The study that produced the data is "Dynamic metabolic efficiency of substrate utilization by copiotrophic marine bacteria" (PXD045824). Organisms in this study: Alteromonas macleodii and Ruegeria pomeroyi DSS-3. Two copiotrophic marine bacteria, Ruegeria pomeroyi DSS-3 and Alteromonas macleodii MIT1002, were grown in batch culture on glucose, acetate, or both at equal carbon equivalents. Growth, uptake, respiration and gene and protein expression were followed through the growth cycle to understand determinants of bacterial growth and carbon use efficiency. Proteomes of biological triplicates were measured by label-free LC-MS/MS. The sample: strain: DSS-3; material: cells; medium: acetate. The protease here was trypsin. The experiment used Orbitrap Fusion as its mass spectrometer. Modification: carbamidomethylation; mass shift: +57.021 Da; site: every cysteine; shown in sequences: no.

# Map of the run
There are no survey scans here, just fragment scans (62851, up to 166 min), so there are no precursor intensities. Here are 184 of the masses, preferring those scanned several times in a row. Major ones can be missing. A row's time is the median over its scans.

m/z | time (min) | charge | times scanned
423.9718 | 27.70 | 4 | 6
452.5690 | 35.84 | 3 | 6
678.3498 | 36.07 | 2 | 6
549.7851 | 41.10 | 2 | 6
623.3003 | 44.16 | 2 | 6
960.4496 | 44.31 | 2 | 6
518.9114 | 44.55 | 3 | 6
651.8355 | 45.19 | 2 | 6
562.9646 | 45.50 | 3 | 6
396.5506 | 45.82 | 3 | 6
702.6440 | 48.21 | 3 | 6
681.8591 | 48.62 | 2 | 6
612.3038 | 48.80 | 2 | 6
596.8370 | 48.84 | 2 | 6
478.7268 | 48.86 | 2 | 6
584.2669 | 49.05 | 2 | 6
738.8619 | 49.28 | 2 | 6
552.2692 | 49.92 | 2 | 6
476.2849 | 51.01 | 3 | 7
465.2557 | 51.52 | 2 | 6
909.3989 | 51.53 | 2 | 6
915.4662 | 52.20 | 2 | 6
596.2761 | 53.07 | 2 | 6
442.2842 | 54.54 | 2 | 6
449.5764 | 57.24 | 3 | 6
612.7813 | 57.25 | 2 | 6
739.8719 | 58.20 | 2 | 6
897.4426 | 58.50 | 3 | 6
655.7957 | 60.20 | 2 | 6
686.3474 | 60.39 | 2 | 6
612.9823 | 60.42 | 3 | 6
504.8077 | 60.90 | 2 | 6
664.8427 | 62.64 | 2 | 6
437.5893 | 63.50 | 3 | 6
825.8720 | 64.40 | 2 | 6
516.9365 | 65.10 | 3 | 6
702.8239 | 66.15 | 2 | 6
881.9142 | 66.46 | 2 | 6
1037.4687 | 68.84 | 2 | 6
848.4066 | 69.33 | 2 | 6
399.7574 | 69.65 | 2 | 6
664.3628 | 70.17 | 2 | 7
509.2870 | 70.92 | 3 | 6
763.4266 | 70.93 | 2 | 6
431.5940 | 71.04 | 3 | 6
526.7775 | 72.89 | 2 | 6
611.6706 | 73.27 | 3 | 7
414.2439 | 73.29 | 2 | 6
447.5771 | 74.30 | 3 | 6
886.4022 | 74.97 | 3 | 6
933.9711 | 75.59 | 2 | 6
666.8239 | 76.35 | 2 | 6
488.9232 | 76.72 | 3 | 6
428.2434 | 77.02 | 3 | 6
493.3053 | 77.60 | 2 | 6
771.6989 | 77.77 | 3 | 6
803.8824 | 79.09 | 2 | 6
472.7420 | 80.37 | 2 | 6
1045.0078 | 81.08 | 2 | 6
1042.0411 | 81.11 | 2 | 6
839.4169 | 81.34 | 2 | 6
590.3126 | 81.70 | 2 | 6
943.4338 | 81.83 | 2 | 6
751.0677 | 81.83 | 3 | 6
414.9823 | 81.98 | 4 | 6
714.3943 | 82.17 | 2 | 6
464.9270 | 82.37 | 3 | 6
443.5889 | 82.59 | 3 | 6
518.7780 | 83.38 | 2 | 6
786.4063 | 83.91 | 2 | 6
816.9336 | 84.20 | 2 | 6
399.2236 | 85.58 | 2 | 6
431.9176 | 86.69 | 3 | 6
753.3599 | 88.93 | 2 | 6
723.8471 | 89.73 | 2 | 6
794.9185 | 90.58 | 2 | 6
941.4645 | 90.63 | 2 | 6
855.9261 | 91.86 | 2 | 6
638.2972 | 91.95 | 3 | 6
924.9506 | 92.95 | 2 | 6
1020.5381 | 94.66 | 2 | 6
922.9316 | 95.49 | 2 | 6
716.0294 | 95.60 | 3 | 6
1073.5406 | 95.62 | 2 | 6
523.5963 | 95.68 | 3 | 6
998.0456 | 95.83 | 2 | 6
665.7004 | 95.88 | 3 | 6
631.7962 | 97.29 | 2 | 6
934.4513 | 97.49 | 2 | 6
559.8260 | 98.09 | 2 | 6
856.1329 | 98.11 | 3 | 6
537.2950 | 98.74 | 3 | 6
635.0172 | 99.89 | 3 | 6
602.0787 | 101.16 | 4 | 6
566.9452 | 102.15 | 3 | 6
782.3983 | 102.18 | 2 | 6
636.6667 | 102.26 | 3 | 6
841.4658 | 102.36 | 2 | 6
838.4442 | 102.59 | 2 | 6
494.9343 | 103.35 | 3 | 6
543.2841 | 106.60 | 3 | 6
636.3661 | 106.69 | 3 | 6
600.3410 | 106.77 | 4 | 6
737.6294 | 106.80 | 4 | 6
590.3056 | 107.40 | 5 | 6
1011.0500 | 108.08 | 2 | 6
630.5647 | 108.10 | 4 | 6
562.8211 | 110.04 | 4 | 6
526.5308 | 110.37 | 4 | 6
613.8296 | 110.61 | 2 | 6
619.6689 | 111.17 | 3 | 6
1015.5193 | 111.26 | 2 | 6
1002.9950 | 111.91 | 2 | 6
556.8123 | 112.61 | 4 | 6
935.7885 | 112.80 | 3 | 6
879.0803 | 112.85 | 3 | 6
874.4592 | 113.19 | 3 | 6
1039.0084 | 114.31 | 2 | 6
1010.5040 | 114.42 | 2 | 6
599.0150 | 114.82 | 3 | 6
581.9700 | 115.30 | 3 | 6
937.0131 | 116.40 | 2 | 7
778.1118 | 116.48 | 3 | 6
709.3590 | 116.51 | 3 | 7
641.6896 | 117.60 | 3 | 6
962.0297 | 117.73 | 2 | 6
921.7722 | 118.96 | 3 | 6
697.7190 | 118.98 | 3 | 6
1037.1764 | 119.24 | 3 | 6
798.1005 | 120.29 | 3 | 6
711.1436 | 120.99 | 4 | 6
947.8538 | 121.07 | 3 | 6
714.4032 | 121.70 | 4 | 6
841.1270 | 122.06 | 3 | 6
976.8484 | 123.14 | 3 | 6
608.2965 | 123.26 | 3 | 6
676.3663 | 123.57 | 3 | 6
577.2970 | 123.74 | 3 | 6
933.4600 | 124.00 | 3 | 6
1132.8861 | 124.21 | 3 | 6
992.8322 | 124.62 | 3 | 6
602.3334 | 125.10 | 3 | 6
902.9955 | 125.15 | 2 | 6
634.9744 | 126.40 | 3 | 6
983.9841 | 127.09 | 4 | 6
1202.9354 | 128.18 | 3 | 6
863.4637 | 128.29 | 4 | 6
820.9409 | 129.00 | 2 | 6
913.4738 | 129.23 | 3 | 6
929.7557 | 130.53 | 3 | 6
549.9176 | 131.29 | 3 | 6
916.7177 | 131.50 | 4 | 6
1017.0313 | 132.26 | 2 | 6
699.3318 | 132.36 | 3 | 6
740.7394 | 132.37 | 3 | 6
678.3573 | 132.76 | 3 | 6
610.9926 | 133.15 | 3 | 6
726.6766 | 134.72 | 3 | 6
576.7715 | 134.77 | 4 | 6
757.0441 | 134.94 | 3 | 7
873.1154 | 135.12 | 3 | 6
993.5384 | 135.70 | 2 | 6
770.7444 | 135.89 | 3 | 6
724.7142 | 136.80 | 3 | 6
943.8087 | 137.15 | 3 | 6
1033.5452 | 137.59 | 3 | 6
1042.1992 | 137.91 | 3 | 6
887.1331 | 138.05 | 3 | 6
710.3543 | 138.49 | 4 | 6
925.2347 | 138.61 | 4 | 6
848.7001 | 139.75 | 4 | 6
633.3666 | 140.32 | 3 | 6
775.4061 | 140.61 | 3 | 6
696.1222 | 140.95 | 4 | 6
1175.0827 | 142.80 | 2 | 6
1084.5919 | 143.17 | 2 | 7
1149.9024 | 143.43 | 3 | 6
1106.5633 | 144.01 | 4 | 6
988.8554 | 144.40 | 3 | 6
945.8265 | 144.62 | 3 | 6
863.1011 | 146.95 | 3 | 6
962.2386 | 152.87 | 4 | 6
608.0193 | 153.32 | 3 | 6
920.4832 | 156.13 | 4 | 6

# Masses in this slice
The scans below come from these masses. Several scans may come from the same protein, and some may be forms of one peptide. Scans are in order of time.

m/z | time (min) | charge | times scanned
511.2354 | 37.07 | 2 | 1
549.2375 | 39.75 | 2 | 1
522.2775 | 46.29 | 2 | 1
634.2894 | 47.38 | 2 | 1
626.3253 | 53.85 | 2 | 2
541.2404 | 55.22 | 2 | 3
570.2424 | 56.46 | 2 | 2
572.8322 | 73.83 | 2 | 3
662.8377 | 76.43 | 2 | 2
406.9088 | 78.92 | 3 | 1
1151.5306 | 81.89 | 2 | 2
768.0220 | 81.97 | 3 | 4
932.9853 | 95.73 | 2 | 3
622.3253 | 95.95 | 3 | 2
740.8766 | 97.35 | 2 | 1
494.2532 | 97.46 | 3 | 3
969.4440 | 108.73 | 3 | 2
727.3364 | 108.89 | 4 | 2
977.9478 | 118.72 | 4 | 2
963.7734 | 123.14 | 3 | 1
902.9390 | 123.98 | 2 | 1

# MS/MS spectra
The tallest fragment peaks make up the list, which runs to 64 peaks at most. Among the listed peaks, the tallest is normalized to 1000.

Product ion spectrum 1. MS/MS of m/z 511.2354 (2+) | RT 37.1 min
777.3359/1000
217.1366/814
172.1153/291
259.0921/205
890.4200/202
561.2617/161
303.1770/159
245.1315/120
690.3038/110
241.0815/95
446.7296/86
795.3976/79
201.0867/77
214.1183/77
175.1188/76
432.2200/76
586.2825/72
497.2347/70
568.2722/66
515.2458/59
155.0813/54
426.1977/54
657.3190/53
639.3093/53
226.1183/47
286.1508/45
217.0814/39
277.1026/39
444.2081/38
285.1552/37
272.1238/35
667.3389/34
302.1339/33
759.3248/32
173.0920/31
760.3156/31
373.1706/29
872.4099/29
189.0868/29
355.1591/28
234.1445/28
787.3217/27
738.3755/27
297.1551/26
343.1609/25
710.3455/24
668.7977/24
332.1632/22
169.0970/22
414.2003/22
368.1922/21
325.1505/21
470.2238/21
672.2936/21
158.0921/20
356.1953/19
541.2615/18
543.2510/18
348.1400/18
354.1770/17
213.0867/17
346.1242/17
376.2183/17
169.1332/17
Hits:
1. MLSEEEQR (secure)
What each peak is: 175.12 -> y1; 303.18 -> y2; 432.22 -> y3; 561.26 -> y4; 690.30 -> y5; 777.34 -> y6; 890.42 -> y7; 245.13 -> b2; 332.16 -> b3; 158.09 -> y1-NH3; 286.15 -> y2-NH3; 543.25 -> y4-H2O; 672.29 -> y5-H2O; 759.32 -> y6-H2O; 760.32 -> y6-NH3; 872.41 -> y7-H2O; 217.14 -> a2; 189.09 -> int. SE-CO; 217.08 -> int. SE; 241.08 -> int. EE-H2O; 259.09 -> int. EE; 346.12 -> int. SEE

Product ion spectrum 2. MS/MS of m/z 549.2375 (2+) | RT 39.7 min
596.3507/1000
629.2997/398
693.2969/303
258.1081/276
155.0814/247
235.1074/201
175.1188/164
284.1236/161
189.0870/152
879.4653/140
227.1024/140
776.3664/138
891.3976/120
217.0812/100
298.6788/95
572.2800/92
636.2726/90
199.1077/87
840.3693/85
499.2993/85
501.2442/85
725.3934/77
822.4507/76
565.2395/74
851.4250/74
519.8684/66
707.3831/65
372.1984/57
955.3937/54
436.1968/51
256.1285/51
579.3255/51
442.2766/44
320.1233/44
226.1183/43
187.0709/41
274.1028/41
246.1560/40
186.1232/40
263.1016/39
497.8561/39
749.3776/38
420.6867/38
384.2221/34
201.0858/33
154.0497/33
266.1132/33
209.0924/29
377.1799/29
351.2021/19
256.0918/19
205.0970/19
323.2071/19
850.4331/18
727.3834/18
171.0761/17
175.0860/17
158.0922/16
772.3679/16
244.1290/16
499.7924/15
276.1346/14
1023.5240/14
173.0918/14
Hits:
1. AADFGAENM(+15.99)R (secure)
What each peak is: 175.12 -> y1; 436.20 -> y3; 565.24 -> y4; 636.27 -> y5; 693.30 -> y6; 840.37 -> y7; 420.69 -> y7^2; 955.39 -> y8; 258.11 -> b3; 158.09 -> y1-NH3; 372.20 -> y3-CH4SO; 501.24 -> y4-CH4SO; 572.28 -> y5-CH4SO; 629.30 -> y6-CH4SO; 776.37 -> y7-CH4SO; 891.40 -> y8-CH4SO; 276.13 -> int. FGA; 320.12 -> int. DFG
Apparently also in the isolation window: SEGPEPGPVAR, charge 2, m/z 548.27; its peaks: 217.08 -> b2; 246.16 -> y2; 274.10 -> b3; 442.28 -> y4; 499.30 -> y5; 596.35 -> y6; 725.39 -> y7; 822.45 -> y8; 879.47 -> y9

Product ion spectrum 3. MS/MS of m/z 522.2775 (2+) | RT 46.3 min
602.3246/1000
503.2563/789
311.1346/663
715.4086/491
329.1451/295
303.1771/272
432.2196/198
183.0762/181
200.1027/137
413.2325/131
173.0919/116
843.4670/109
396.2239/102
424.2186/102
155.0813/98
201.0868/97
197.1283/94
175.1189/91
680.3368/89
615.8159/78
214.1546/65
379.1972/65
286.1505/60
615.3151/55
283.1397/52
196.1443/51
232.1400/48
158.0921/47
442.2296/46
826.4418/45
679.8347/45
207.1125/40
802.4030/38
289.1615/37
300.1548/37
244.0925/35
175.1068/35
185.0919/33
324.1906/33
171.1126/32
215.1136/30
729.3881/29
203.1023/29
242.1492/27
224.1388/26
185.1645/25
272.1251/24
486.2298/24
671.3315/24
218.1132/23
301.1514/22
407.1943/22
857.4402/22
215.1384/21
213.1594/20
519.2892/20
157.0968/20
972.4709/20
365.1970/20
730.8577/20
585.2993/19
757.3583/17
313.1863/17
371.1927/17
Hits:
1. EAQIVAEAGR (secure)
What each peak is: 175.12 -> y1; 232.14 -> y2; 303.18 -> y3; 432.22 -> y4; 503.26 -> y5; 602.32 -> y6; 715.41 -> y7; 843.47 -> y8; 201.09 -> b2; 329.15 -> b3; 442.23 -> b4; 158.09 -> y1-NH3; 215.11 -> y2-NH3; 286.15 -> y3-NH3; 486.23 -> y5-NH3; 585.30 -> y6-NH3; 826.44 -> y8-NH3; 413.23 -> y8-H2O^2; 183.08 -> b2-H2O; 311.13 -> b3-H2O; 424.22 -> b4-H2O; 173.09 -> a2; 301.15 -> a3; 171.11 -> int. VA; 185.16 -> int. IV-CO; 200.10 -> int. AQ; 213.16 -> int. IV; 214.15 -> int. QI-CO; 242.15 -> int. QI; 272.13 -> int. AEA; 300.15 -> int. VAE; 313.19 -> int. AQI; 371.19 -> int. VAEA

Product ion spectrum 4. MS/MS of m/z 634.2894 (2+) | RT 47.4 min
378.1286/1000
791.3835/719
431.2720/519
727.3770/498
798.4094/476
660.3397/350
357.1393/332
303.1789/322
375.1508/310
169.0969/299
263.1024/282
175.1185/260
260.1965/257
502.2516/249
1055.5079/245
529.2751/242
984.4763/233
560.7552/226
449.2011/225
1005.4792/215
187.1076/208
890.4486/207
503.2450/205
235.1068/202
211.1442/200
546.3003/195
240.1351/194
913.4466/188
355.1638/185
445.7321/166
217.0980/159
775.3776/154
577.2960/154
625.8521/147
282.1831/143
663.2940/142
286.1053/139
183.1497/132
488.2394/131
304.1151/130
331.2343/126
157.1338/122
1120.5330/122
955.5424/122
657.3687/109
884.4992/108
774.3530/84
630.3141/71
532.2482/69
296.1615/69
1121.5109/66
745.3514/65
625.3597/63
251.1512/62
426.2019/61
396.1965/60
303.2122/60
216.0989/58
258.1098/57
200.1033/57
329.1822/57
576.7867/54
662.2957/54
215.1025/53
Hits:
1. FDDVMNDQRK (secure)
What each peak is: 303.21 -> y2; 431.27 -> y3; 546.30 -> y4; 660.34 -> y5; 791.38 -> y6; 396.20 -> y6^2; 890.45 -> y7; 445.73 -> y7^2; 1005.48 -> y8; 503.25 -> y8^2; 560.76 -> y9^2; 263.10 -> b2; 378.13 -> b3; 529.28 -> y4-NH3; 774.35 -> y6-NH3; 235.11 -> a2

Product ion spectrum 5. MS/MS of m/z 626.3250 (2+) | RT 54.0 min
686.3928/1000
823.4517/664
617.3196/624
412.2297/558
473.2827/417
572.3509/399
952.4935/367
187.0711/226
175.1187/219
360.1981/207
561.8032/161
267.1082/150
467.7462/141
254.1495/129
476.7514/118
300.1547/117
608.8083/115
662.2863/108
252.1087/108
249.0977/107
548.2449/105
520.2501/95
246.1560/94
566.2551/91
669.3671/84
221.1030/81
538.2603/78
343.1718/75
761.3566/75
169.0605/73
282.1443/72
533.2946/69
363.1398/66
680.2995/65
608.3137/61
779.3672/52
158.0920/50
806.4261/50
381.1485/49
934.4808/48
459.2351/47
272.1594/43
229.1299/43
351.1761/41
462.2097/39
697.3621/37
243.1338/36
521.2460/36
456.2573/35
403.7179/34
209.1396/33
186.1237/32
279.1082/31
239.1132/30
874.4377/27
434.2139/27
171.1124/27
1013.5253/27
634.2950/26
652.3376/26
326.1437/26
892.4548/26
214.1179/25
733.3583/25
Hits:
1. EGIEHNVLNAR (secure)
What each peak is: 175.12 -> y1; 246.16 -> y2; 360.20 -> y3; 473.28 -> y4; 572.35 -> y5; 686.39 -> y6; 823.45 -> y7; 412.23 -> y7^2; 952.49 -> y8; 476.75 -> y8^2; 533.29 -> y9^2; 561.80 -> y10^2; 187.07 -> b2; 300.15 -> b3; 566.26 -> b5; 680.30 -> b6; 779.37 -> b7; 892.45 -> b8; 158.09 -> y1-NH3; 229.13 -> y2-NH3; 343.17 -> y3-NH3; 456.26 -> y4-NH3; 669.37 -> y6-NH3; 806.43 -> y7-NH3; 403.72 -> y7-NH3^2; 934.48 -> y8-H2O; 467.75 -> y8-H2O^2; 169.06 -> b2-H2O; 282.14 -> b3-H2O; 548.24 -> b5-H2O; 662.29 -> b6-H2O; 761.36 -> b7-H2O; 874.44 -> b8-H2O; 272.16 -> a3; 538.26 -> a5; 617.32 -> precursor-H2O^2; 171.11 -> int. GI; 186.12 -> int. NV-CO; 214.12 -> int. NV; 239.11 -> int. EH-CO; 243.13 -> int. IE; 249.10 -> int. EH-H2O; 252.11 -> int. HN; 267.11 -> int. EH; 351.18 -> int. HNV; 363.14 -> int. EHN-H2O; 381.15 -> int. EHN

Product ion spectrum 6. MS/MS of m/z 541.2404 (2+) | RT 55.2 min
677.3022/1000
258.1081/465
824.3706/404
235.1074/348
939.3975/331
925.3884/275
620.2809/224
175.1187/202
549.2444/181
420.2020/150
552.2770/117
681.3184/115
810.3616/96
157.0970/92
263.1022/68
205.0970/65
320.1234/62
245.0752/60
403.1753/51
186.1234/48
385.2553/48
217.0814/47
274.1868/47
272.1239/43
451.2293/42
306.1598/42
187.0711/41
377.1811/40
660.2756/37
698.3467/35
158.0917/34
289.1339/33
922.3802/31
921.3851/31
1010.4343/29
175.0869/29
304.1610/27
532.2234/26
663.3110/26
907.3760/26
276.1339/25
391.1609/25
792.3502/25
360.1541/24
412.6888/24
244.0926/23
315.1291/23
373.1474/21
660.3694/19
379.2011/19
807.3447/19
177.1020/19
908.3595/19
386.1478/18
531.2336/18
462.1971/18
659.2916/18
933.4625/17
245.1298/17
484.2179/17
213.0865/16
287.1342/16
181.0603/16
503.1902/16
Against scan 2, this peptide measures about 15.99 Da lighter. The peaks in common include that scan's b3 and y1. Shifted by that mass: scan 2's y3 to 420.20, y4 to 549.24, y5 to 620.28, y6 to 677.30, y7 to 824.37.
Hits:
1. AADFGAENMR (secure)
What each peak is: 175.12 -> y1; 306.16 -> y2; 420.20 -> y3; 549.24 -> y4; 620.28 -> y5; 677.30 -> y6; 824.37 -> y7; 412.69 -> y7^2; 939.40 -> y8; 1010.43 -> y9; 258.11 -> b3; 462.20 -> b5; 158.09 -> y1-NH3; 289.13 -> y2-NH3; 403.18 -> y3-NH3; 531.23 -> y4-H2O; 659.29 -> y6-H2O; 660.28 -> y6-NH3; 807.34 -> y7-NH3; 921.39 -> y8-H2O; 177.10 -> int. FG-CO; 187.07 -> int. AD; 205.10 -> int. FG; 235.11 -> int. DF-CO; 244.09 -> int. EN; 263.10 -> int. DF; 276.13 -> int. FGA; 315.13 -> int. AEN; 320.12 -> int. DFG; 391.16 -> int. ADFG; 922.38 -> y8-H2O iso1

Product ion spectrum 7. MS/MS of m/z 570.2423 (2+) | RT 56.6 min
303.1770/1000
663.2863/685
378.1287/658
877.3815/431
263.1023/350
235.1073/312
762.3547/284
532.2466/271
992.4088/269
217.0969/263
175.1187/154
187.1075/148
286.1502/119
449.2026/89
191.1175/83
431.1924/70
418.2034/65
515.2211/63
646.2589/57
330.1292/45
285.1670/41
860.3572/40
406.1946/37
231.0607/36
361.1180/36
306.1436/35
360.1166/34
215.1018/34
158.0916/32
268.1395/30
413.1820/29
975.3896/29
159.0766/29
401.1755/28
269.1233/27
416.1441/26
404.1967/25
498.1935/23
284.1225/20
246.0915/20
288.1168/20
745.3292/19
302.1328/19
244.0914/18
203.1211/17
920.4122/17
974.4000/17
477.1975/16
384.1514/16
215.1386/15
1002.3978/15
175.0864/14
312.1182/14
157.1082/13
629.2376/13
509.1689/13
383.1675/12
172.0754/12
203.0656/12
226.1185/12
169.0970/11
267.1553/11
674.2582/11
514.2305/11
Against scan 4, the neutral mass is about 128.09 Da lighter. Shared peaks include scan 4's b2 and b3. Moved by the same mass: scan 4's y2 to 175.12 (y1 here), y3 to 303.18 (y2 here), y4 to 418.20 (y3 here), y5 to 532.25 (y4 here), y6 to 663.29 (y5 here).
Hits:
1. FDDVMNDQR (secure)
What each peak is: 175.12 -> y1; 303.18 -> y2; 418.20 -> y3; 532.25 -> y4; 663.29 -> y5; 762.35 -> y6; 877.38 -> y7; 992.41 -> y8; 263.10 -> b2; 378.13 -> b3; 477.20 -> b4; 157.11 -> y1-H2O; 158.09 -> y1-NH3; 285.17 -> y2-H2O; 286.15 -> y2-NH3; 401.18 -> y3-NH3; 514.23 -> y4-H2O; 515.22 -> y4-NH3; 646.26 -> y5-NH3; 745.33 -> y6-NH3; 860.36 -> y7-NH3; 974.40 -> y8-H2O; 975.39 -> y8-NH3; 360.12 -> b3-H2O; 235.11 -> a2; 449.20 -> a4; 187.11 -> int. DV-CO; 203.07 -> int. DD-CO; 215.10 -> int. DV; 231.06 -> int. DD; 244.09 -> int. DQ; 246.09 -> int. MN; 330.13 -> int. DDV; 361.12 -> int. MND

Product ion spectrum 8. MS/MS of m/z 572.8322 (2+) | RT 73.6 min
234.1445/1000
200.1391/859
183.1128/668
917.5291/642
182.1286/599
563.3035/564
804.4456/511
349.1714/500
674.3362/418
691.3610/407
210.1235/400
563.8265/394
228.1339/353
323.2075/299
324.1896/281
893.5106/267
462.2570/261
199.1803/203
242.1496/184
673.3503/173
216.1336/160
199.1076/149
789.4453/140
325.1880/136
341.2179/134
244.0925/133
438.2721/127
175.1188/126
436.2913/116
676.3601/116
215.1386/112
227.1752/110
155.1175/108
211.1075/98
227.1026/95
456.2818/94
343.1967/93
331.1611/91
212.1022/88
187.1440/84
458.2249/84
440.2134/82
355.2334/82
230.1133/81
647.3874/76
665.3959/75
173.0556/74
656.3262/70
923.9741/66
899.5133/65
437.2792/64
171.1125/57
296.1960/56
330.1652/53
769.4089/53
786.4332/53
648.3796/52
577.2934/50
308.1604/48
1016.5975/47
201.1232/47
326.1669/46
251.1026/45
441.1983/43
Hits:
1. QVLLQTIDSK (secure)
What each peak is: 234.14 -> y2; 349.17 -> y3; 462.26 -> y4; 563.30 -> y5; 691.36 -> y6; 804.45 -> y7; 917.53 -> y8; 1016.60 -> y9; 228.13 -> b2; 341.22 -> b3; 216.13 -> y2-H2O; 331.16 -> y3-H2O; 673.35 -> y6-H2O; 674.34 -> y6-NH3; 786.43 -> y7-H2O; 899.51 -> y8-H2O; 210.12 -> b2-H2O; 211.11 -> b2-NH3; 323.21 -> b3-H2O; 324.19 -> b3-NH3; 436.29 -> b4-H2O; 437.28 -> b4-NH3; 665.40 -> b6-H2O; 893.51 -> b8-H2O; 200.14 -> a2; 563.83 -> precursor-H2O^2; 187.14 -> int. TI-CO; 199.18 -> int. LL-CO; 212.10 -> int. QT-H2O; 215.14 -> int. TI; 227.18 -> int. LL; 230.11 -> int. QT; 242.15 -> int. LQ; 325.19 -> int. LQT-H2O; 330.17 -> int. TID; 343.20 -> int. LQT; 355.23 -> int. LLQ; 456.28 -> int. LLQT; 458.22 -> int. QTID

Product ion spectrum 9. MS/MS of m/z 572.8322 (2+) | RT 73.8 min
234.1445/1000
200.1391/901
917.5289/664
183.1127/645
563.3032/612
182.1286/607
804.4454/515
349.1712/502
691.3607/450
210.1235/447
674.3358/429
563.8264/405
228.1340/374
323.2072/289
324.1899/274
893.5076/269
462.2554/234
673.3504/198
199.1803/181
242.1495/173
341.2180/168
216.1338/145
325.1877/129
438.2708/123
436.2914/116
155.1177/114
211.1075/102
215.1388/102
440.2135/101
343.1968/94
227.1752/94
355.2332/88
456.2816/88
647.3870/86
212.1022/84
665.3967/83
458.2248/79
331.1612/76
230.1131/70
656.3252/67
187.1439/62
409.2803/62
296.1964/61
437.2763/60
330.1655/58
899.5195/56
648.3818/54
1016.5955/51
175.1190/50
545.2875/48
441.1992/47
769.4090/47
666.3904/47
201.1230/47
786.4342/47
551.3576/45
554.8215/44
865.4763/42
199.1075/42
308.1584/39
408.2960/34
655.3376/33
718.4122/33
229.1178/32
Same precursor as scan 8 and at about the same time. The peaks in common include that scan's y2, y3, y4, y5, y6, y7, y8 and y9.
Hits:
1. QVLLQTIDSK (secure)
What each peak is: 234.14 -> y2; 349.17 -> y3; 462.26 -> y4; 563.30 -> y5; 691.36 -> y6; 804.45 -> y7; 917.53 -> y8; 1016.60 -> y9; 228.13 -> b2; 341.22 -> b3; 216.13 -> y2-H2O; 331.16 -> y3-H2O; 545.29 -> y5-H2O; 673.35 -> y6-H2O; 674.34 -> y6-NH3; 786.43 -> y7-H2O; 899.52 -> y8-H2O; 210.12 -> b2-H2O; 211.11 -> b2-NH3; 323.21 -> b3-H2O; 324.19 -> b3-NH3; 436.29 -> b4-H2O; 437.28 -> b4-NH3; 665.40 -> b6-H2O; 893.51 -> b8-H2O; 200.14 -> a2; 563.83 -> precursor-H2O^2; 187.14 -> int. TI-CO; 199.18 -> int. LL-CO; 201.12 -> int. ID-CO; 212.10 -> int. QT-H2O; 215.14 -> int. TI; 227.18 -> int. LL; 229.12 -> int. ID; 230.11 -> int. QT; 242.15 -> int. LQ; 325.19 -> int. LQT-H2O; 330.17 -> int. TID; 343.20 -> int. LQT; 355.23 -> int. LLQ; 456.28 -> int. LLQT; 458.22 -> int. QTID

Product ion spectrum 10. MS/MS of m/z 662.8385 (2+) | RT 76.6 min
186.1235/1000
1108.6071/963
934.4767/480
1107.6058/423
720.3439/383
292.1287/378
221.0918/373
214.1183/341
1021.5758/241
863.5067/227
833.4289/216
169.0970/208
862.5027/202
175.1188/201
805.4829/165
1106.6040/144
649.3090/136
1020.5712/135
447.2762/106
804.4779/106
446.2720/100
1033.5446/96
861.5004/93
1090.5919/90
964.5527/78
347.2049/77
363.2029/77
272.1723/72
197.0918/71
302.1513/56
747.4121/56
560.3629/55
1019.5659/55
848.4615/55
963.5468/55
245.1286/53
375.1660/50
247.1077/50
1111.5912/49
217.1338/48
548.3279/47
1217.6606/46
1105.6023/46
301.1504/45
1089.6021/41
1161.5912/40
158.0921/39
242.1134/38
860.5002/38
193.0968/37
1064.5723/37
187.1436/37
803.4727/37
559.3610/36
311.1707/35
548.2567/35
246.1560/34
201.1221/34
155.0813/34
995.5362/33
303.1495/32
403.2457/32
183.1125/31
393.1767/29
Hits:
1. YGAVTIATNMAGR (secure)
What each peak is: 175.12 -> y1; 548.26 -> y5; 649.31 -> y6; 720.34 -> y7; 833.43 -> y8; 934.48 -> y9; 1033.54 -> y10; 221.09 -> b2; 292.13 -> b3; 158.09 -> y1-NH3; 193.10 -> a2

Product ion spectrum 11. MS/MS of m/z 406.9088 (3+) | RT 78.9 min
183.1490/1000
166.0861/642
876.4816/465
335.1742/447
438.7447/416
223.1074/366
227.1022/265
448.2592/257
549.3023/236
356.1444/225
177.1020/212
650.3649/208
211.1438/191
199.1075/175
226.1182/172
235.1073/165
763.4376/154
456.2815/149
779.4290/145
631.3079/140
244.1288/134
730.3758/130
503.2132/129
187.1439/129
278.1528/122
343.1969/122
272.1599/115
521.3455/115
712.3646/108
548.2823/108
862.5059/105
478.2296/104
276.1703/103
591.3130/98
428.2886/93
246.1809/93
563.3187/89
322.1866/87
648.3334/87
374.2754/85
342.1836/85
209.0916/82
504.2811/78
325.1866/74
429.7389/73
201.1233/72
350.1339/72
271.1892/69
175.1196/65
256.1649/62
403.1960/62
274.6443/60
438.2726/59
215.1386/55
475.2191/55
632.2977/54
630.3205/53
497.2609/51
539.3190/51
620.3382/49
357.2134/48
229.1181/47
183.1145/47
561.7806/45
Hits:
1. LDKVLTTLGMK (secure)
What each peak is: 278.15 -> y2; 335.17 -> y3; 448.26 -> y4; 549.30 -> y5; 763.44 -> y7; 862.51 -> y8; 229.12 -> b2; 357.21 -> b3; 456.28 -> b4; 438.27 -> b4-H2O; 201.12 -> a2; 428.29 -> a4
Apparently also in the isolation window: MPIPEEFKVK, charge 3, m/z 406.56; its peaks: 246.18 -> y2; 342.18 -> b3; 374.28 -> y3; 521.35 -> y4; 779.43 -> y6; 876.48 -> y7

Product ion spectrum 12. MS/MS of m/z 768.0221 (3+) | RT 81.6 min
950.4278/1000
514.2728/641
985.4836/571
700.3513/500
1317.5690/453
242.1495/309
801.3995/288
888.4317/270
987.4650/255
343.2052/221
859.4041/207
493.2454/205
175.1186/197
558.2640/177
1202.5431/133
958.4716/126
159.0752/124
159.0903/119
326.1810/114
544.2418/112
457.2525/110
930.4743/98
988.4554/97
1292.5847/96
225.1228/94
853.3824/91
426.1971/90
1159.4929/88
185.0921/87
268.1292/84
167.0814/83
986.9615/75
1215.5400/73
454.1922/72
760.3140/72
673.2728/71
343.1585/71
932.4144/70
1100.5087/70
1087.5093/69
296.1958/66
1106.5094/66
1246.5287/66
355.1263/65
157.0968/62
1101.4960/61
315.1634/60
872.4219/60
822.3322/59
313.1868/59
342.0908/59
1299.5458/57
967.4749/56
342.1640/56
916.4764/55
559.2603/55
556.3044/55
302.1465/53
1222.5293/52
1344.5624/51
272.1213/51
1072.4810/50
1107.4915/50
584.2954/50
Hits:
1. ASGDARPGFVEDDPSTWGNPAR (secure)
What each peak is: 175.12 -> y1; 343.21 -> y3; 457.25 -> y4; 514.27 -> y5; 700.35 -> y6; 801.40 -> y7; 888.43 -> y8; 985.48 -> y9; 493.25 -> y9^2; 1100.51 -> y10; 1215.54 -> y11; 159.08 -> b2; 558.26 -> b6; 859.40 -> b9; 958.47 -> b10; 1087.51 -> b11; 1202.54 -> b12; 1317.57 -> b13; 326.18 -> y3-NH3; 342.16 -> y6-NH3^2; 967.47 -> y9-H2O; 1107.49 -> y21-NH3^2; 930.47 -> a10; 157.10 -> int. PS-CO; 167.08 -> int. PS-H2O; 185.09 -> int. PS; 159.09 -> immonium W
Apparently also in the isolation window: LQADGVPPSFDEMK, charge 2, m/z 767.36; its peaks: 242.15 -> b2; 313.19 -> b3; 950.43 -> y8; 1106.51 -> y10; 1292.58 -> y12

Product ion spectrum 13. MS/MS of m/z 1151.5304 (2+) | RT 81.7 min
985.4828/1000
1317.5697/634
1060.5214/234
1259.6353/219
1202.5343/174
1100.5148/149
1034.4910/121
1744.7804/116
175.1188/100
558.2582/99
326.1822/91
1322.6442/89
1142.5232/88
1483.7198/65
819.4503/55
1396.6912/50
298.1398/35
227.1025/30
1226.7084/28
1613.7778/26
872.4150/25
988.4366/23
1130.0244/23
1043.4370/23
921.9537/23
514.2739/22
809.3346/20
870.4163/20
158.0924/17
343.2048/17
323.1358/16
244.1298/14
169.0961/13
The same neutral mass as scan 12, at another charge and at about the same time. Recurring here: that scan's b6, b12, b13, y1, y3, y5, y9 and y10.
Hits:
1. ASGDARPGFVEDDPSTWGNPAR (probable)
What each peak is: 175.12 -> y1; 343.20 -> y3; 514.27 -> y5; 985.48 -> y9; 1100.51 -> y10; 1744.78 -> y16; 558.26 -> b6; 1202.53 -> b12; 1317.57 -> b13; 158.09 -> y1-NH3; 326.18 -> y3-NH3; 870.42 -> y8-H2O; 1142.52 -> precursor-H2O^2; 169.10 -> int. PA
Apparently also in the isolation window: YAPEASAESHPDLDQAAGFAVR, charge 2, m/z 1151.53; its peaks: 819.45 -> y8; 1043.44 -> b10; 1259.64 -> y12; 1396.69 -> y13; 1483.72 -> y14

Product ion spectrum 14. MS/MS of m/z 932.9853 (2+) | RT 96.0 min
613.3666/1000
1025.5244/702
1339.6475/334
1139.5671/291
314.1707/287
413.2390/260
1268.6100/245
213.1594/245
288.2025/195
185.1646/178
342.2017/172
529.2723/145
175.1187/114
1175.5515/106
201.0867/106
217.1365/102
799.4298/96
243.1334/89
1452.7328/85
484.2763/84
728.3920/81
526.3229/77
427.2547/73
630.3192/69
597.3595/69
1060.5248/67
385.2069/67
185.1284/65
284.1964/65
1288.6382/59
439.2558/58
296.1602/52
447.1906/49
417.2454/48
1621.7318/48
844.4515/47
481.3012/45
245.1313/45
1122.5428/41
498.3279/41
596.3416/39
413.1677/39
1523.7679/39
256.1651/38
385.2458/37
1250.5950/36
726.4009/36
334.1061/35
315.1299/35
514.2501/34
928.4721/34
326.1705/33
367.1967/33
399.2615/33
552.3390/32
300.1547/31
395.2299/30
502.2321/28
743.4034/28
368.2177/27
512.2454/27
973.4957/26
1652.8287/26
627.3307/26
Hits:
1. VLEALAENPEADPVELR (secure)
What each peak is: 175.12 -> y1; 288.20 -> y2; 417.25 -> y3; 613.37 -> y5; 728.39 -> y6; 799.43 -> y7; 928.47 -> y8; 1025.52 -> y9; 1139.57 -> y10; 1268.61 -> y11; 1339.65 -> y12; 1452.73 -> y13; 1523.77 -> y14; 213.16 -> b2; 342.20 -> b3; 413.24 -> b4; 526.32 -> b5; 597.36 -> b6; 726.40 -> b7; 596.34 -> y5-NH3; 1122.54 -> y10-NH3; 1250.60 -> y11-H2O; 395.23 -> b4-H2O; 185.16 -> a2; 385.25 -> a4; 498.33 -> a5; 185.13 -> int. AL; 201.09 -> int. EA; 243.13 -> int. LE; 256.17 -> int. ALA; 296.16 -> int. LEA-H2O; 314.17 -> int. LEA; 315.13 -> int. AEN; 326.17 -> int. PVE; 385.21 -> int. EALA; 413.17 -> int. PEAD; 427.25 -> int. LEAL; 439.26 -> int. PVEL
Apparently also in the isolation window: MISDMLDSETLTPQER, charge 2, m/z 933.43; its peaks: 245.13 -> b2; 447.19 -> b4; 529.27 -> y4; 630.32 -> y5; 743.40 -> y6; 844.45 -> y7; 973.50 -> y8; 1060.52 -> y9; 1175.55 -> y10; 1288.64 -> y11; 1621.73 -> y14

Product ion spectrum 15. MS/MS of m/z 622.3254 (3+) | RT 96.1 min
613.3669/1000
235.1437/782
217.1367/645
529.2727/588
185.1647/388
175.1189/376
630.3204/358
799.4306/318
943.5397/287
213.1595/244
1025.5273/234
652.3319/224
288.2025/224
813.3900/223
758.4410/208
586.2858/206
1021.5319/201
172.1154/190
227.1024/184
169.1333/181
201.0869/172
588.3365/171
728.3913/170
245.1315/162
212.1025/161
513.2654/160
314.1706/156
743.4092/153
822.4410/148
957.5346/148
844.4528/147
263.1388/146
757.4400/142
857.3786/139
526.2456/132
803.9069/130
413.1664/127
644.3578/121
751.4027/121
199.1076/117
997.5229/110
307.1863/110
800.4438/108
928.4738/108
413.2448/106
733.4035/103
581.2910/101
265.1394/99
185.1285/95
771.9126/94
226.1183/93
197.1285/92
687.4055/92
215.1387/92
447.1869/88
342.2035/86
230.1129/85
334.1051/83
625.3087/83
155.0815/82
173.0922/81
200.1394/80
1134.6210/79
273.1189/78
The same neutral mass as scan 14, in a different charge state and at about the same time. Shared peaks include scan 14's b3, y1, y2, y5, y6, y7, y8 and y9.
Hits:
1. VLEALAENPEADPVELR (secure)
What each peak is: 175.12 -> y1; 288.20 -> y2; 613.37 -> y5; 307.19 -> y5^2; 728.39 -> y6; 799.43 -> y7; 928.47 -> y8; 1025.53 -> y9; 513.27 -> y9^2; 213.16 -> b2; 342.20 -> b3; 822.44 -> b8-H2O; 185.16 -> a2; 314.17 -> int. LEA; 413.17 -> int. PEAD

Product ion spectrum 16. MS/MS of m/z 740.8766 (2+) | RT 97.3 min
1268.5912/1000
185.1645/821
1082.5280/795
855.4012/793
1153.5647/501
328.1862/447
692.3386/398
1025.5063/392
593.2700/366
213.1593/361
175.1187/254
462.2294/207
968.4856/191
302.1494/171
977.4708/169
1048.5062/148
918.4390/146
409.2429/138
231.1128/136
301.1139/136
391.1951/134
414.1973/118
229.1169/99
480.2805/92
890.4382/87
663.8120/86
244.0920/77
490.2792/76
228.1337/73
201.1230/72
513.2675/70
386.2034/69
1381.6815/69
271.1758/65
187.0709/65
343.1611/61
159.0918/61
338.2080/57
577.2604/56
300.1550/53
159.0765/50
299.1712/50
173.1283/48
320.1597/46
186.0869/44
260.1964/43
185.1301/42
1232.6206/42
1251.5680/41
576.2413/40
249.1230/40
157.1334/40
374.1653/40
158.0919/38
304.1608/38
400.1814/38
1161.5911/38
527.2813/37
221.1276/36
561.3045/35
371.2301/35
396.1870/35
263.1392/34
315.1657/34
Hits:
1. VLDAGGLYVMASER (secure)
What each peak is: 175.12 -> y1; 304.16 -> y2; 391.20 -> y3; 462.23 -> y4; 593.27 -> y5; 692.34 -> y6; 855.40 -> y7; 968.49 -> y8; 1025.51 -> y9; 1082.53 -> y10; 1153.56 -> y11; 1268.59 -> y12; 1381.68 -> y13; 213.16 -> b2; 328.19 -> b3; 513.27 -> b6; 158.09 -> y1-NH3; 374.17 -> y3-NH3; 576.24 -> y5-NH3; 1251.57 -> y12-NH3; 185.16 -> a2; 159.08 -> int. AS; 186.09 -> int. AGG; 187.07 -> int. DA; 201.12 -> int. LD-CO; 228.13 -> int. GGL; 229.12 -> int. LD; 244.09 -> int. DAG; 263.14 -> int. YV; 299.17 -> int. AGGL; 300.16 -> int. LDA; 301.11 -> int. DAGG
Apparently also in the isolation window: FTALASGEVDMLAR, charge 2, m/z 740.88; its peaks: 249.12 -> b2; 320.16 -> b3; 490.28 -> y4; 890.44 -> y8; 977.47 -> y9; 1048.51 -> y10; 1161.59 -> y11; 1232.62 -> y12

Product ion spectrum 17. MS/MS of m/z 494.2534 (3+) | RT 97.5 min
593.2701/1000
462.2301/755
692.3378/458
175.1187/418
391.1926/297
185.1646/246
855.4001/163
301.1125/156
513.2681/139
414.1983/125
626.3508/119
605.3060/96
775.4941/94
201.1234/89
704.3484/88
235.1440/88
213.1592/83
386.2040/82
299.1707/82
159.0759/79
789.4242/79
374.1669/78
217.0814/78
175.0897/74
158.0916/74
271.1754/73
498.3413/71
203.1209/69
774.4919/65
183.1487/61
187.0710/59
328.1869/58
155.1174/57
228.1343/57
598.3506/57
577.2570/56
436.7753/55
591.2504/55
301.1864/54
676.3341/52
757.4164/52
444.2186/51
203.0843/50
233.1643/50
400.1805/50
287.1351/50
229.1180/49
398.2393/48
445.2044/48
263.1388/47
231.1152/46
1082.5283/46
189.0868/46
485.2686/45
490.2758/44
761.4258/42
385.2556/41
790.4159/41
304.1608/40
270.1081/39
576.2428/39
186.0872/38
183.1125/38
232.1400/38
Same neutral mass as scan 16, at another charge and at about the same time. Shared peaks include that scan's y1, y2, y3, y4, y5, y6, y7 and y10.
Hits:
1. VLDAGGLYVMASER (secure)
What each peak is: 175.12 -> y1; 304.16 -> y2; 391.19 -> y3; 462.23 -> y4; 593.27 -> y5; 692.34 -> y6; 855.40 -> y7; 1082.53 -> y10; 213.16 -> b2; 328.19 -> b3; 513.27 -> b6; 626.35 -> b7; 158.09 -> y1-NH3; 287.14 -> y2-NH3; 374.17 -> y3-NH3; 444.22 -> y4-H2O; 445.20 -> y4-NH3; 576.24 -> y5-NH3; 185.16 -> a2; 485.27 -> a6; 598.35 -> a7; 159.08 -> int. AS; 175.09 -> int. MA-CO; 186.09 -> int. AGG; 187.07 -> int. DA; 189.09 -> int. SE-CO; 201.12 -> int. LD-CO; 203.08 -> int. MA; 203.12 -> int. VM-CO; 217.08 -> int. SE; 228.13 -> int. GGL; 229.12 -> int. LD; 231.12 -> int. VM; 235.14 -> int. YV-CO; 263.14 -> int. YV; 299.17 -> int. AGGL; 301.11 -> int. DAGG

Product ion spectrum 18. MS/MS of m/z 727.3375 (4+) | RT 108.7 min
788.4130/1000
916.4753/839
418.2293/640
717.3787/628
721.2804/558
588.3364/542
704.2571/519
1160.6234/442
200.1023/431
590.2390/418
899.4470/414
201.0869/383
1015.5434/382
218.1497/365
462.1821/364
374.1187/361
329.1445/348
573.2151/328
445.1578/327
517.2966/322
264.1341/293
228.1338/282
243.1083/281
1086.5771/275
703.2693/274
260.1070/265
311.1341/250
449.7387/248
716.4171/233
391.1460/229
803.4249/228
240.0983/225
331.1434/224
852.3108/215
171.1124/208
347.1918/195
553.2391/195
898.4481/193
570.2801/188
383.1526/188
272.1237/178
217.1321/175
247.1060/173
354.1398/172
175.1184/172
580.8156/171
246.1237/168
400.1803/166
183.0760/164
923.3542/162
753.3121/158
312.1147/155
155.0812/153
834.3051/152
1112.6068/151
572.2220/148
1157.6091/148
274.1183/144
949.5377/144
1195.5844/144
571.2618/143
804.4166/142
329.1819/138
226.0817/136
Hits:
1. QMMAQMMAQQNQAEQAAVQAEAVAEAK (secure)
What each peak is: 218.15 -> y2; 347.19 -> y3; 418.23 -> y4; 517.30 -> y5; 588.34 -> y6; 717.38 -> y7; 788.41 -> y8; 916.48 -> y9; 1015.54 -> y10; 1086.58 -> y11; 1157.61 -> y12; 260.11 -> b2; 391.15 -> b3; 462.18 -> b4; 590.24 -> b5; 721.28 -> b6; 852.31 -> b7; 923.35 -> b8; 329.18 -> y3-H2O; 898.45 -> y9-H2O; 899.45 -> y9-NH3; 449.74 -> y9-H2O^2; 374.12 -> b3-NH3; 445.16 -> b4-NH3; 572.22 -> b5-H2O; 573.22 -> b5-NH3; 703.27 -> b6-H2O; 704.26 -> b6-NH3; 834.31 -> b7-H2O; 171.11 -> int. AV; 183.08 -> int. AE-H2O; 200.10 -> int. AQ; 201.09 -> int. AE; 228.13 -> int. VQ; 243.11 -> int. QN; 272.12 -> int. AEA; 311.13 -> int. QAE-H2O; 329.14 -> int. QAE; 331.14 -> int. MAQ; 400.18 -> int. AEQA

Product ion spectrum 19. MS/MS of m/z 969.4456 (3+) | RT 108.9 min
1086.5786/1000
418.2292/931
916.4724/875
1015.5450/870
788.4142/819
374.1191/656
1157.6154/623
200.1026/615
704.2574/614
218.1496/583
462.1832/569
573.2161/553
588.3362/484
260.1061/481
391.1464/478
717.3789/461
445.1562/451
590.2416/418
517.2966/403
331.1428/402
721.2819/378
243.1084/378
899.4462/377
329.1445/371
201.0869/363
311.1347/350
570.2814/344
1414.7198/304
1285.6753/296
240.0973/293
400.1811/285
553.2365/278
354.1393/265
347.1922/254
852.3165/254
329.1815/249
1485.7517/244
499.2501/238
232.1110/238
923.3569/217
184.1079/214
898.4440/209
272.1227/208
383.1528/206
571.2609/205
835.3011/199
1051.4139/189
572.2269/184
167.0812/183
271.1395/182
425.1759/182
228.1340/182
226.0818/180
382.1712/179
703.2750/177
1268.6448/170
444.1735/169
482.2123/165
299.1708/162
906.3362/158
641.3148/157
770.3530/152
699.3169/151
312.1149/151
Same neutral mass as scan 18, in a different charge state and at about the same time. The peaks in common include scan 18's y5, y6, y7, y8, y9, y10, y11 and y12.
Hits:
1. QMMAQMMAQQNQAEQAAVQAEAVAEAK (secure)
What each peak is: 218.15 -> y2; 347.19 -> y3; 418.23 -> y4; 517.30 -> y5; 588.34 -> y6; 717.38 -> y7; 788.41 -> y8; 916.47 -> y9; 1015.55 -> y10; 1086.58 -> y11; 1157.62 -> y12; 1285.68 -> y13; 1414.72 -> y14; 1485.75 -> y15; 260.11 -> b2; 391.15 -> b3; 462.18 -> b4; 590.24 -> b5; 721.28 -> b6; 852.32 -> b7; 923.36 -> b8; 1051.41 -> b9; 329.18 -> y3-H2O; 899.45 -> y9-NH3; 1268.64 -> y13-NH3; 374.12 -> b3-NH3; 444.17 -> b4-H2O; 445.16 -> b4-NH3; 572.23 -> b5-H2O; 573.22 -> b5-NH3; 703.28 -> b6-H2O; 704.26 -> b6-NH3; 835.30 -> b7-NH3; 906.34 -> b8-NH3; 232.11 -> a2; 200.10 -> int. AQ; 201.09 -> int. AE; 228.13 -> int. VQ; 243.11 -> int. QN; 271.14 -> int. QAA; 272.12 -> int. AEA; 299.17 -> int. AVQ; 311.13 -> int. QAE-H2O; 329.14 -> int. QAE; 331.14 -> int. MAQ; 400.18 -> int. AEQA

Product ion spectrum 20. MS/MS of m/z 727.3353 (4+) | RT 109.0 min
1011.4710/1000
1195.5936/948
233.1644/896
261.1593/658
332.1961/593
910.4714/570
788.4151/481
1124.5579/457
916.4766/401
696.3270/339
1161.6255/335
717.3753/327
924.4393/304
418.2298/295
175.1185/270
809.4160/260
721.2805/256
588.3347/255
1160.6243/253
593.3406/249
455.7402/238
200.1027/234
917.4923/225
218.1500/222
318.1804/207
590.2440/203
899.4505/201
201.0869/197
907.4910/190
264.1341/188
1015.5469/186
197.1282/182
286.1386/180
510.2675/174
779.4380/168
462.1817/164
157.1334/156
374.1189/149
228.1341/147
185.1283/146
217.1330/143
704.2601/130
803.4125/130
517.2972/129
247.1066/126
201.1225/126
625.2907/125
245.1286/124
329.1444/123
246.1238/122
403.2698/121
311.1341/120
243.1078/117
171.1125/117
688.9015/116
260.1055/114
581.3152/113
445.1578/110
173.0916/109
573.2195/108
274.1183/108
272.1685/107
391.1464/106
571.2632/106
The same neutral mass as scan 19, at another charge and at about the same time. Recurring here: scan 19's y2, y4, y5, y6, y7, y8, y9 and y10.
Hits:
1. QMMAQMMAQQNQAEQAAVQAEAVAEAK (secure)
What each peak is: 218.15 -> y2; 418.23 -> y4; 517.30 -> y5; 588.33 -> y6; 717.38 -> y7; 788.42 -> y8; 916.48 -> y9; 1015.55 -> y10; 260.11 -> b2; 391.15 -> b3; 462.18 -> b4; 590.24 -> b5; 721.28 -> b6; 201.12 -> y2-NH3; 899.45 -> y9-NH3; 374.12 -> b3-NH3; 445.16 -> b4-NH3; 573.22 -> b5-NH3; 704.26 -> b6-NH3; 311.13 -> int. QAE-H2O; 329.14 -> int. QAE

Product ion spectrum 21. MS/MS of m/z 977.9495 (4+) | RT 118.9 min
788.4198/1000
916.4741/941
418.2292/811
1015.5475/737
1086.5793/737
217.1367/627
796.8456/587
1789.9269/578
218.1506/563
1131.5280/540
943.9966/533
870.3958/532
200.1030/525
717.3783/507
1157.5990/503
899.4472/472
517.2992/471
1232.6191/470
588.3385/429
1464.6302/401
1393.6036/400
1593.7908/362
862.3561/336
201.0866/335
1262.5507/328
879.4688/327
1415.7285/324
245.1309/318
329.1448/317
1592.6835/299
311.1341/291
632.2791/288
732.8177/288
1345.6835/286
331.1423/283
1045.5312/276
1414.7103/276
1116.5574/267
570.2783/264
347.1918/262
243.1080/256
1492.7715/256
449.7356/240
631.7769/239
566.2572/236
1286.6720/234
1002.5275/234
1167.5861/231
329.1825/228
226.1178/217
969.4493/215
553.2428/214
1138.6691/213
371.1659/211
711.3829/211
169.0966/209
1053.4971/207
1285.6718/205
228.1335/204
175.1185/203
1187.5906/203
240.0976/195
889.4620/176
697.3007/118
Relative to scan 18, this peptide measures about 1002.45 Da heavier. Shared peaks include scan 18's y5, y6, y7, y8, y9, y10, y11 and y12. Moved by the same mass: scan 18's b2 to 1262.55 (b10 here), b3 to 1393.60 (b11 here), b4 to 1464.63 (b12 here), b5 to 1592.68 (b13 here).
Hits:
1. MLSEEEQRQMMAQMMAQQNQAEQAAVQAEAVAEAK (secure)
What each peak is: 218.15 -> y2; 347.19 -> y3; 418.23 -> y4; 517.30 -> y5; 588.34 -> y6; 717.38 -> y7; 788.42 -> y8; 916.47 -> y9; 1015.55 -> y10; 1086.58 -> y11; 1157.60 -> y12; 1285.67 -> y13; 1414.71 -> y14; 245.13 -> b2; 1131.53 -> b9; 566.26 -> b9^2; 1262.55 -> b10; 631.78 -> b10^2; 1393.60 -> b11; 697.30 -> b11^2; 1464.63 -> b12; 732.82 -> b12^2; 1592.68 -> b13; 796.85 -> b13^2; 862.36 -> b14^2; 329.18 -> y3-H2O; 899.45 -> y9-NH3; 449.74 -> y9-H2O^2; 217.14 -> a2; 200.10 -> int. AQ; 201.09 -> int. AE; 228.13 -> int. VQ; 243.11 -> int. QN; 311.13 -> int. QAE-H2O; 329.14 -> int. QAE; 331.14 -> int. MAQ; 371.17 -> int. QQN; 632.28 -> b10^2 iso1; 1286.67 -> y13 iso1

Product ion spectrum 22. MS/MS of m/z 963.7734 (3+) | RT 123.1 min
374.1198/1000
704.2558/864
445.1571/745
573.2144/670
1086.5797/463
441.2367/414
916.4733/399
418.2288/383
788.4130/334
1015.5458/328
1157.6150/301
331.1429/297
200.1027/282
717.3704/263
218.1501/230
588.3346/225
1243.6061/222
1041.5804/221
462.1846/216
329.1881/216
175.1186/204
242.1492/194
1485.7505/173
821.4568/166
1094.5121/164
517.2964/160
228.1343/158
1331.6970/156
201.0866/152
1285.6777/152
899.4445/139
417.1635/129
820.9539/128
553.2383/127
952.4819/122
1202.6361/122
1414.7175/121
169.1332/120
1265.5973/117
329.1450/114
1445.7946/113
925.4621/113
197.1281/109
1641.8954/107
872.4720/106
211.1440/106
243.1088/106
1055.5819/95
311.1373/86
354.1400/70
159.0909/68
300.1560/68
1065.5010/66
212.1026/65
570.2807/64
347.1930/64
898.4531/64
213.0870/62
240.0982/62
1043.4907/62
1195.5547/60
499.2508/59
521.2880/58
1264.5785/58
Against scan 20, this peptide measures about 17.01 Da lighter. The peaks in common include scan 20's y2, y4, y5, y6, y7, y8, y9 and y10. Moved by the same mass: that scan's b4 to 445.16, b6 to 704.26.
Hits:
1. (-17.03)-QMMAQMMAQQNQAEQAAVQAEAVAEAK (secure)
What each peak is: 218.15 -> y2; 347.19 -> y3; 418.23 -> y4; 517.30 -> y5; 588.33 -> y6; 717.37 -> y7; 788.41 -> y8; 916.47 -> y9; 1015.55 -> y10; 1086.58 -> y11; 1157.62 -> y12; 1285.68 -> y13; 1414.72 -> y14; 1485.75 -> y15; 374.12 -> b3; 445.16 -> b4; 573.21 -> b5; 704.26 -> b6; 898.45 -> y9-H2O; 899.44 -> y9-NH3; 417.16 -> a4; 200.10 -> int. AQ; 201.09 -> int. AE; 228.13 -> int. VQ; 242.15 -> int. AAV; 243.11 -> int. QN; 300.16 -> int. EAV; 311.14 -> int. QAE-H2O; 329.15 -> int. QAE; 331.14 -> int. MAQ; 462.18 -> int. MMAQ

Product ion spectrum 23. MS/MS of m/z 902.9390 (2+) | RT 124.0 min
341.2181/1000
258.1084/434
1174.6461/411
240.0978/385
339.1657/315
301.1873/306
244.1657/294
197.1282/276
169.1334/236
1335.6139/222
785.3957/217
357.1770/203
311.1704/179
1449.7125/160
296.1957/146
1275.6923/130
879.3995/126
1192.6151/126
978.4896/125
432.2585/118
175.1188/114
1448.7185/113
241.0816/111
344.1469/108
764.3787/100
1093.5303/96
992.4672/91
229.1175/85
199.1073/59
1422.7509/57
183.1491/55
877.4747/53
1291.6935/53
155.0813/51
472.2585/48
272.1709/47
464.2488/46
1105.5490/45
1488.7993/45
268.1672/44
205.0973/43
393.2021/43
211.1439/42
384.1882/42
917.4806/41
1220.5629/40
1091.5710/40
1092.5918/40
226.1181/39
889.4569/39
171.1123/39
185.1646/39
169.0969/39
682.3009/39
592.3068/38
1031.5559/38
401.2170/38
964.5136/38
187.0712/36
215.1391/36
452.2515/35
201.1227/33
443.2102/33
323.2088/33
Hits:
1. EQVIDDLIDEYMPPK (secure)
What each peak is: 244.17 -> y2; 341.22 -> y3; 472.26 -> y4; 764.38 -> y6; 879.40 -> y7; 992.47 -> y8; 1105.55 -> y9; 1220.56 -> y10; 1335.61 -> y11; 1448.72 -> y12; 258.11 -> b2; 357.18 -> b3; 323.21 -> y3-H2O; 240.10 -> b2-H2O; 241.08 -> b2-NH3; 339.17 -> b3-H2O; 452.25 -> b4-H2O; 682.30 -> b6-H2O; 201.12 -> int. ID-CO; 229.12 -> int. ID; 344.15 -> int. IDD; 443.21 -> int. VIDD; 1449.71 -> y12 iso1
Apparently also in the isolation window: FGLPVVTLVDTAGAYPGK, charge 2, m/z 903.00; its peaks: 205.10 -> b2; 301.19 -> y3; 464.25 -> y4; 592.31 -> y6; 978.49 -> y10; 1091.57 -> y11; 1192.62 -> y12; 1291.69 -> y13

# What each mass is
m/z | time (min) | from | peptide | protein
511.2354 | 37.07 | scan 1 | MLSEEEQR | secA1
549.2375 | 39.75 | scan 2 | AADFGAENM(+15.99)R | secA1
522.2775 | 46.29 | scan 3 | EAQIVAEAGR | secA1
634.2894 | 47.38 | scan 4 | FDDVMNDQRK | secA1
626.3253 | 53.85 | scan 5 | EGIEHNVLNAR | secA1
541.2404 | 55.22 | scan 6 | AADFGAENMR | secA1
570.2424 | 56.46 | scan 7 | FDDVMNDQR | secA1
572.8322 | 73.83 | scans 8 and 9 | QVLLQTIDSK | secA1
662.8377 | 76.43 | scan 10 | YGAVTIATNMAGR | secA1
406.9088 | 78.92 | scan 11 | LDKVLTTLGMK | secA1
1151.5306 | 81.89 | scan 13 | ASGDARPGFVEDDPSTWGNPAR | secA1
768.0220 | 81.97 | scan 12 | ASGDARPGFVEDDPSTWGNPAR | secA1
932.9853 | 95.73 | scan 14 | VLEALAENPEADPVELR | secA1
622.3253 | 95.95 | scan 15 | VLEALAENPEADPVELR | secA1
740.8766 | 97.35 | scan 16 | VLDAGGLYVMASER | secA1
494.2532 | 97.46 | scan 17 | VLDAGGLYVMASER | secA1
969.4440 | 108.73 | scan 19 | QMMAQMMAQQNQAEQAAVQAEAVAEAK | secA1
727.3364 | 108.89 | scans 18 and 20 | QMMAQMMAQQNQAEQAAVQAEAVAEAK | secA1
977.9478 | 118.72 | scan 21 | MLSEEEQRQMMAQMMAQQNQAEQAAVQAEAVAEAK | secA1
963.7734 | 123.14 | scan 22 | (-17.03)-QMMAQMMAQQNQAEQAAVQAEAVAEAK | secA1
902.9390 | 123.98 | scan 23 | EQVIDDLIDEYMPPK | secA1

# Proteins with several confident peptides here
- Scans 1, 2, 3, 4, 5, 6, 7, 8, 9, 10, 11, 12, 13, 14, 15, 16, 17, 18, 19, 20, 21, 22 and 23: 15 peptides of Protein translocase subunit SecA 1 (secA1, Q5LWK0). These scans cover residues 462-472, 477-499, 513-529, 543-556, 598-608, 643-652, 676-690, 745-754, 759-768 and 825-881 of its 901 residues.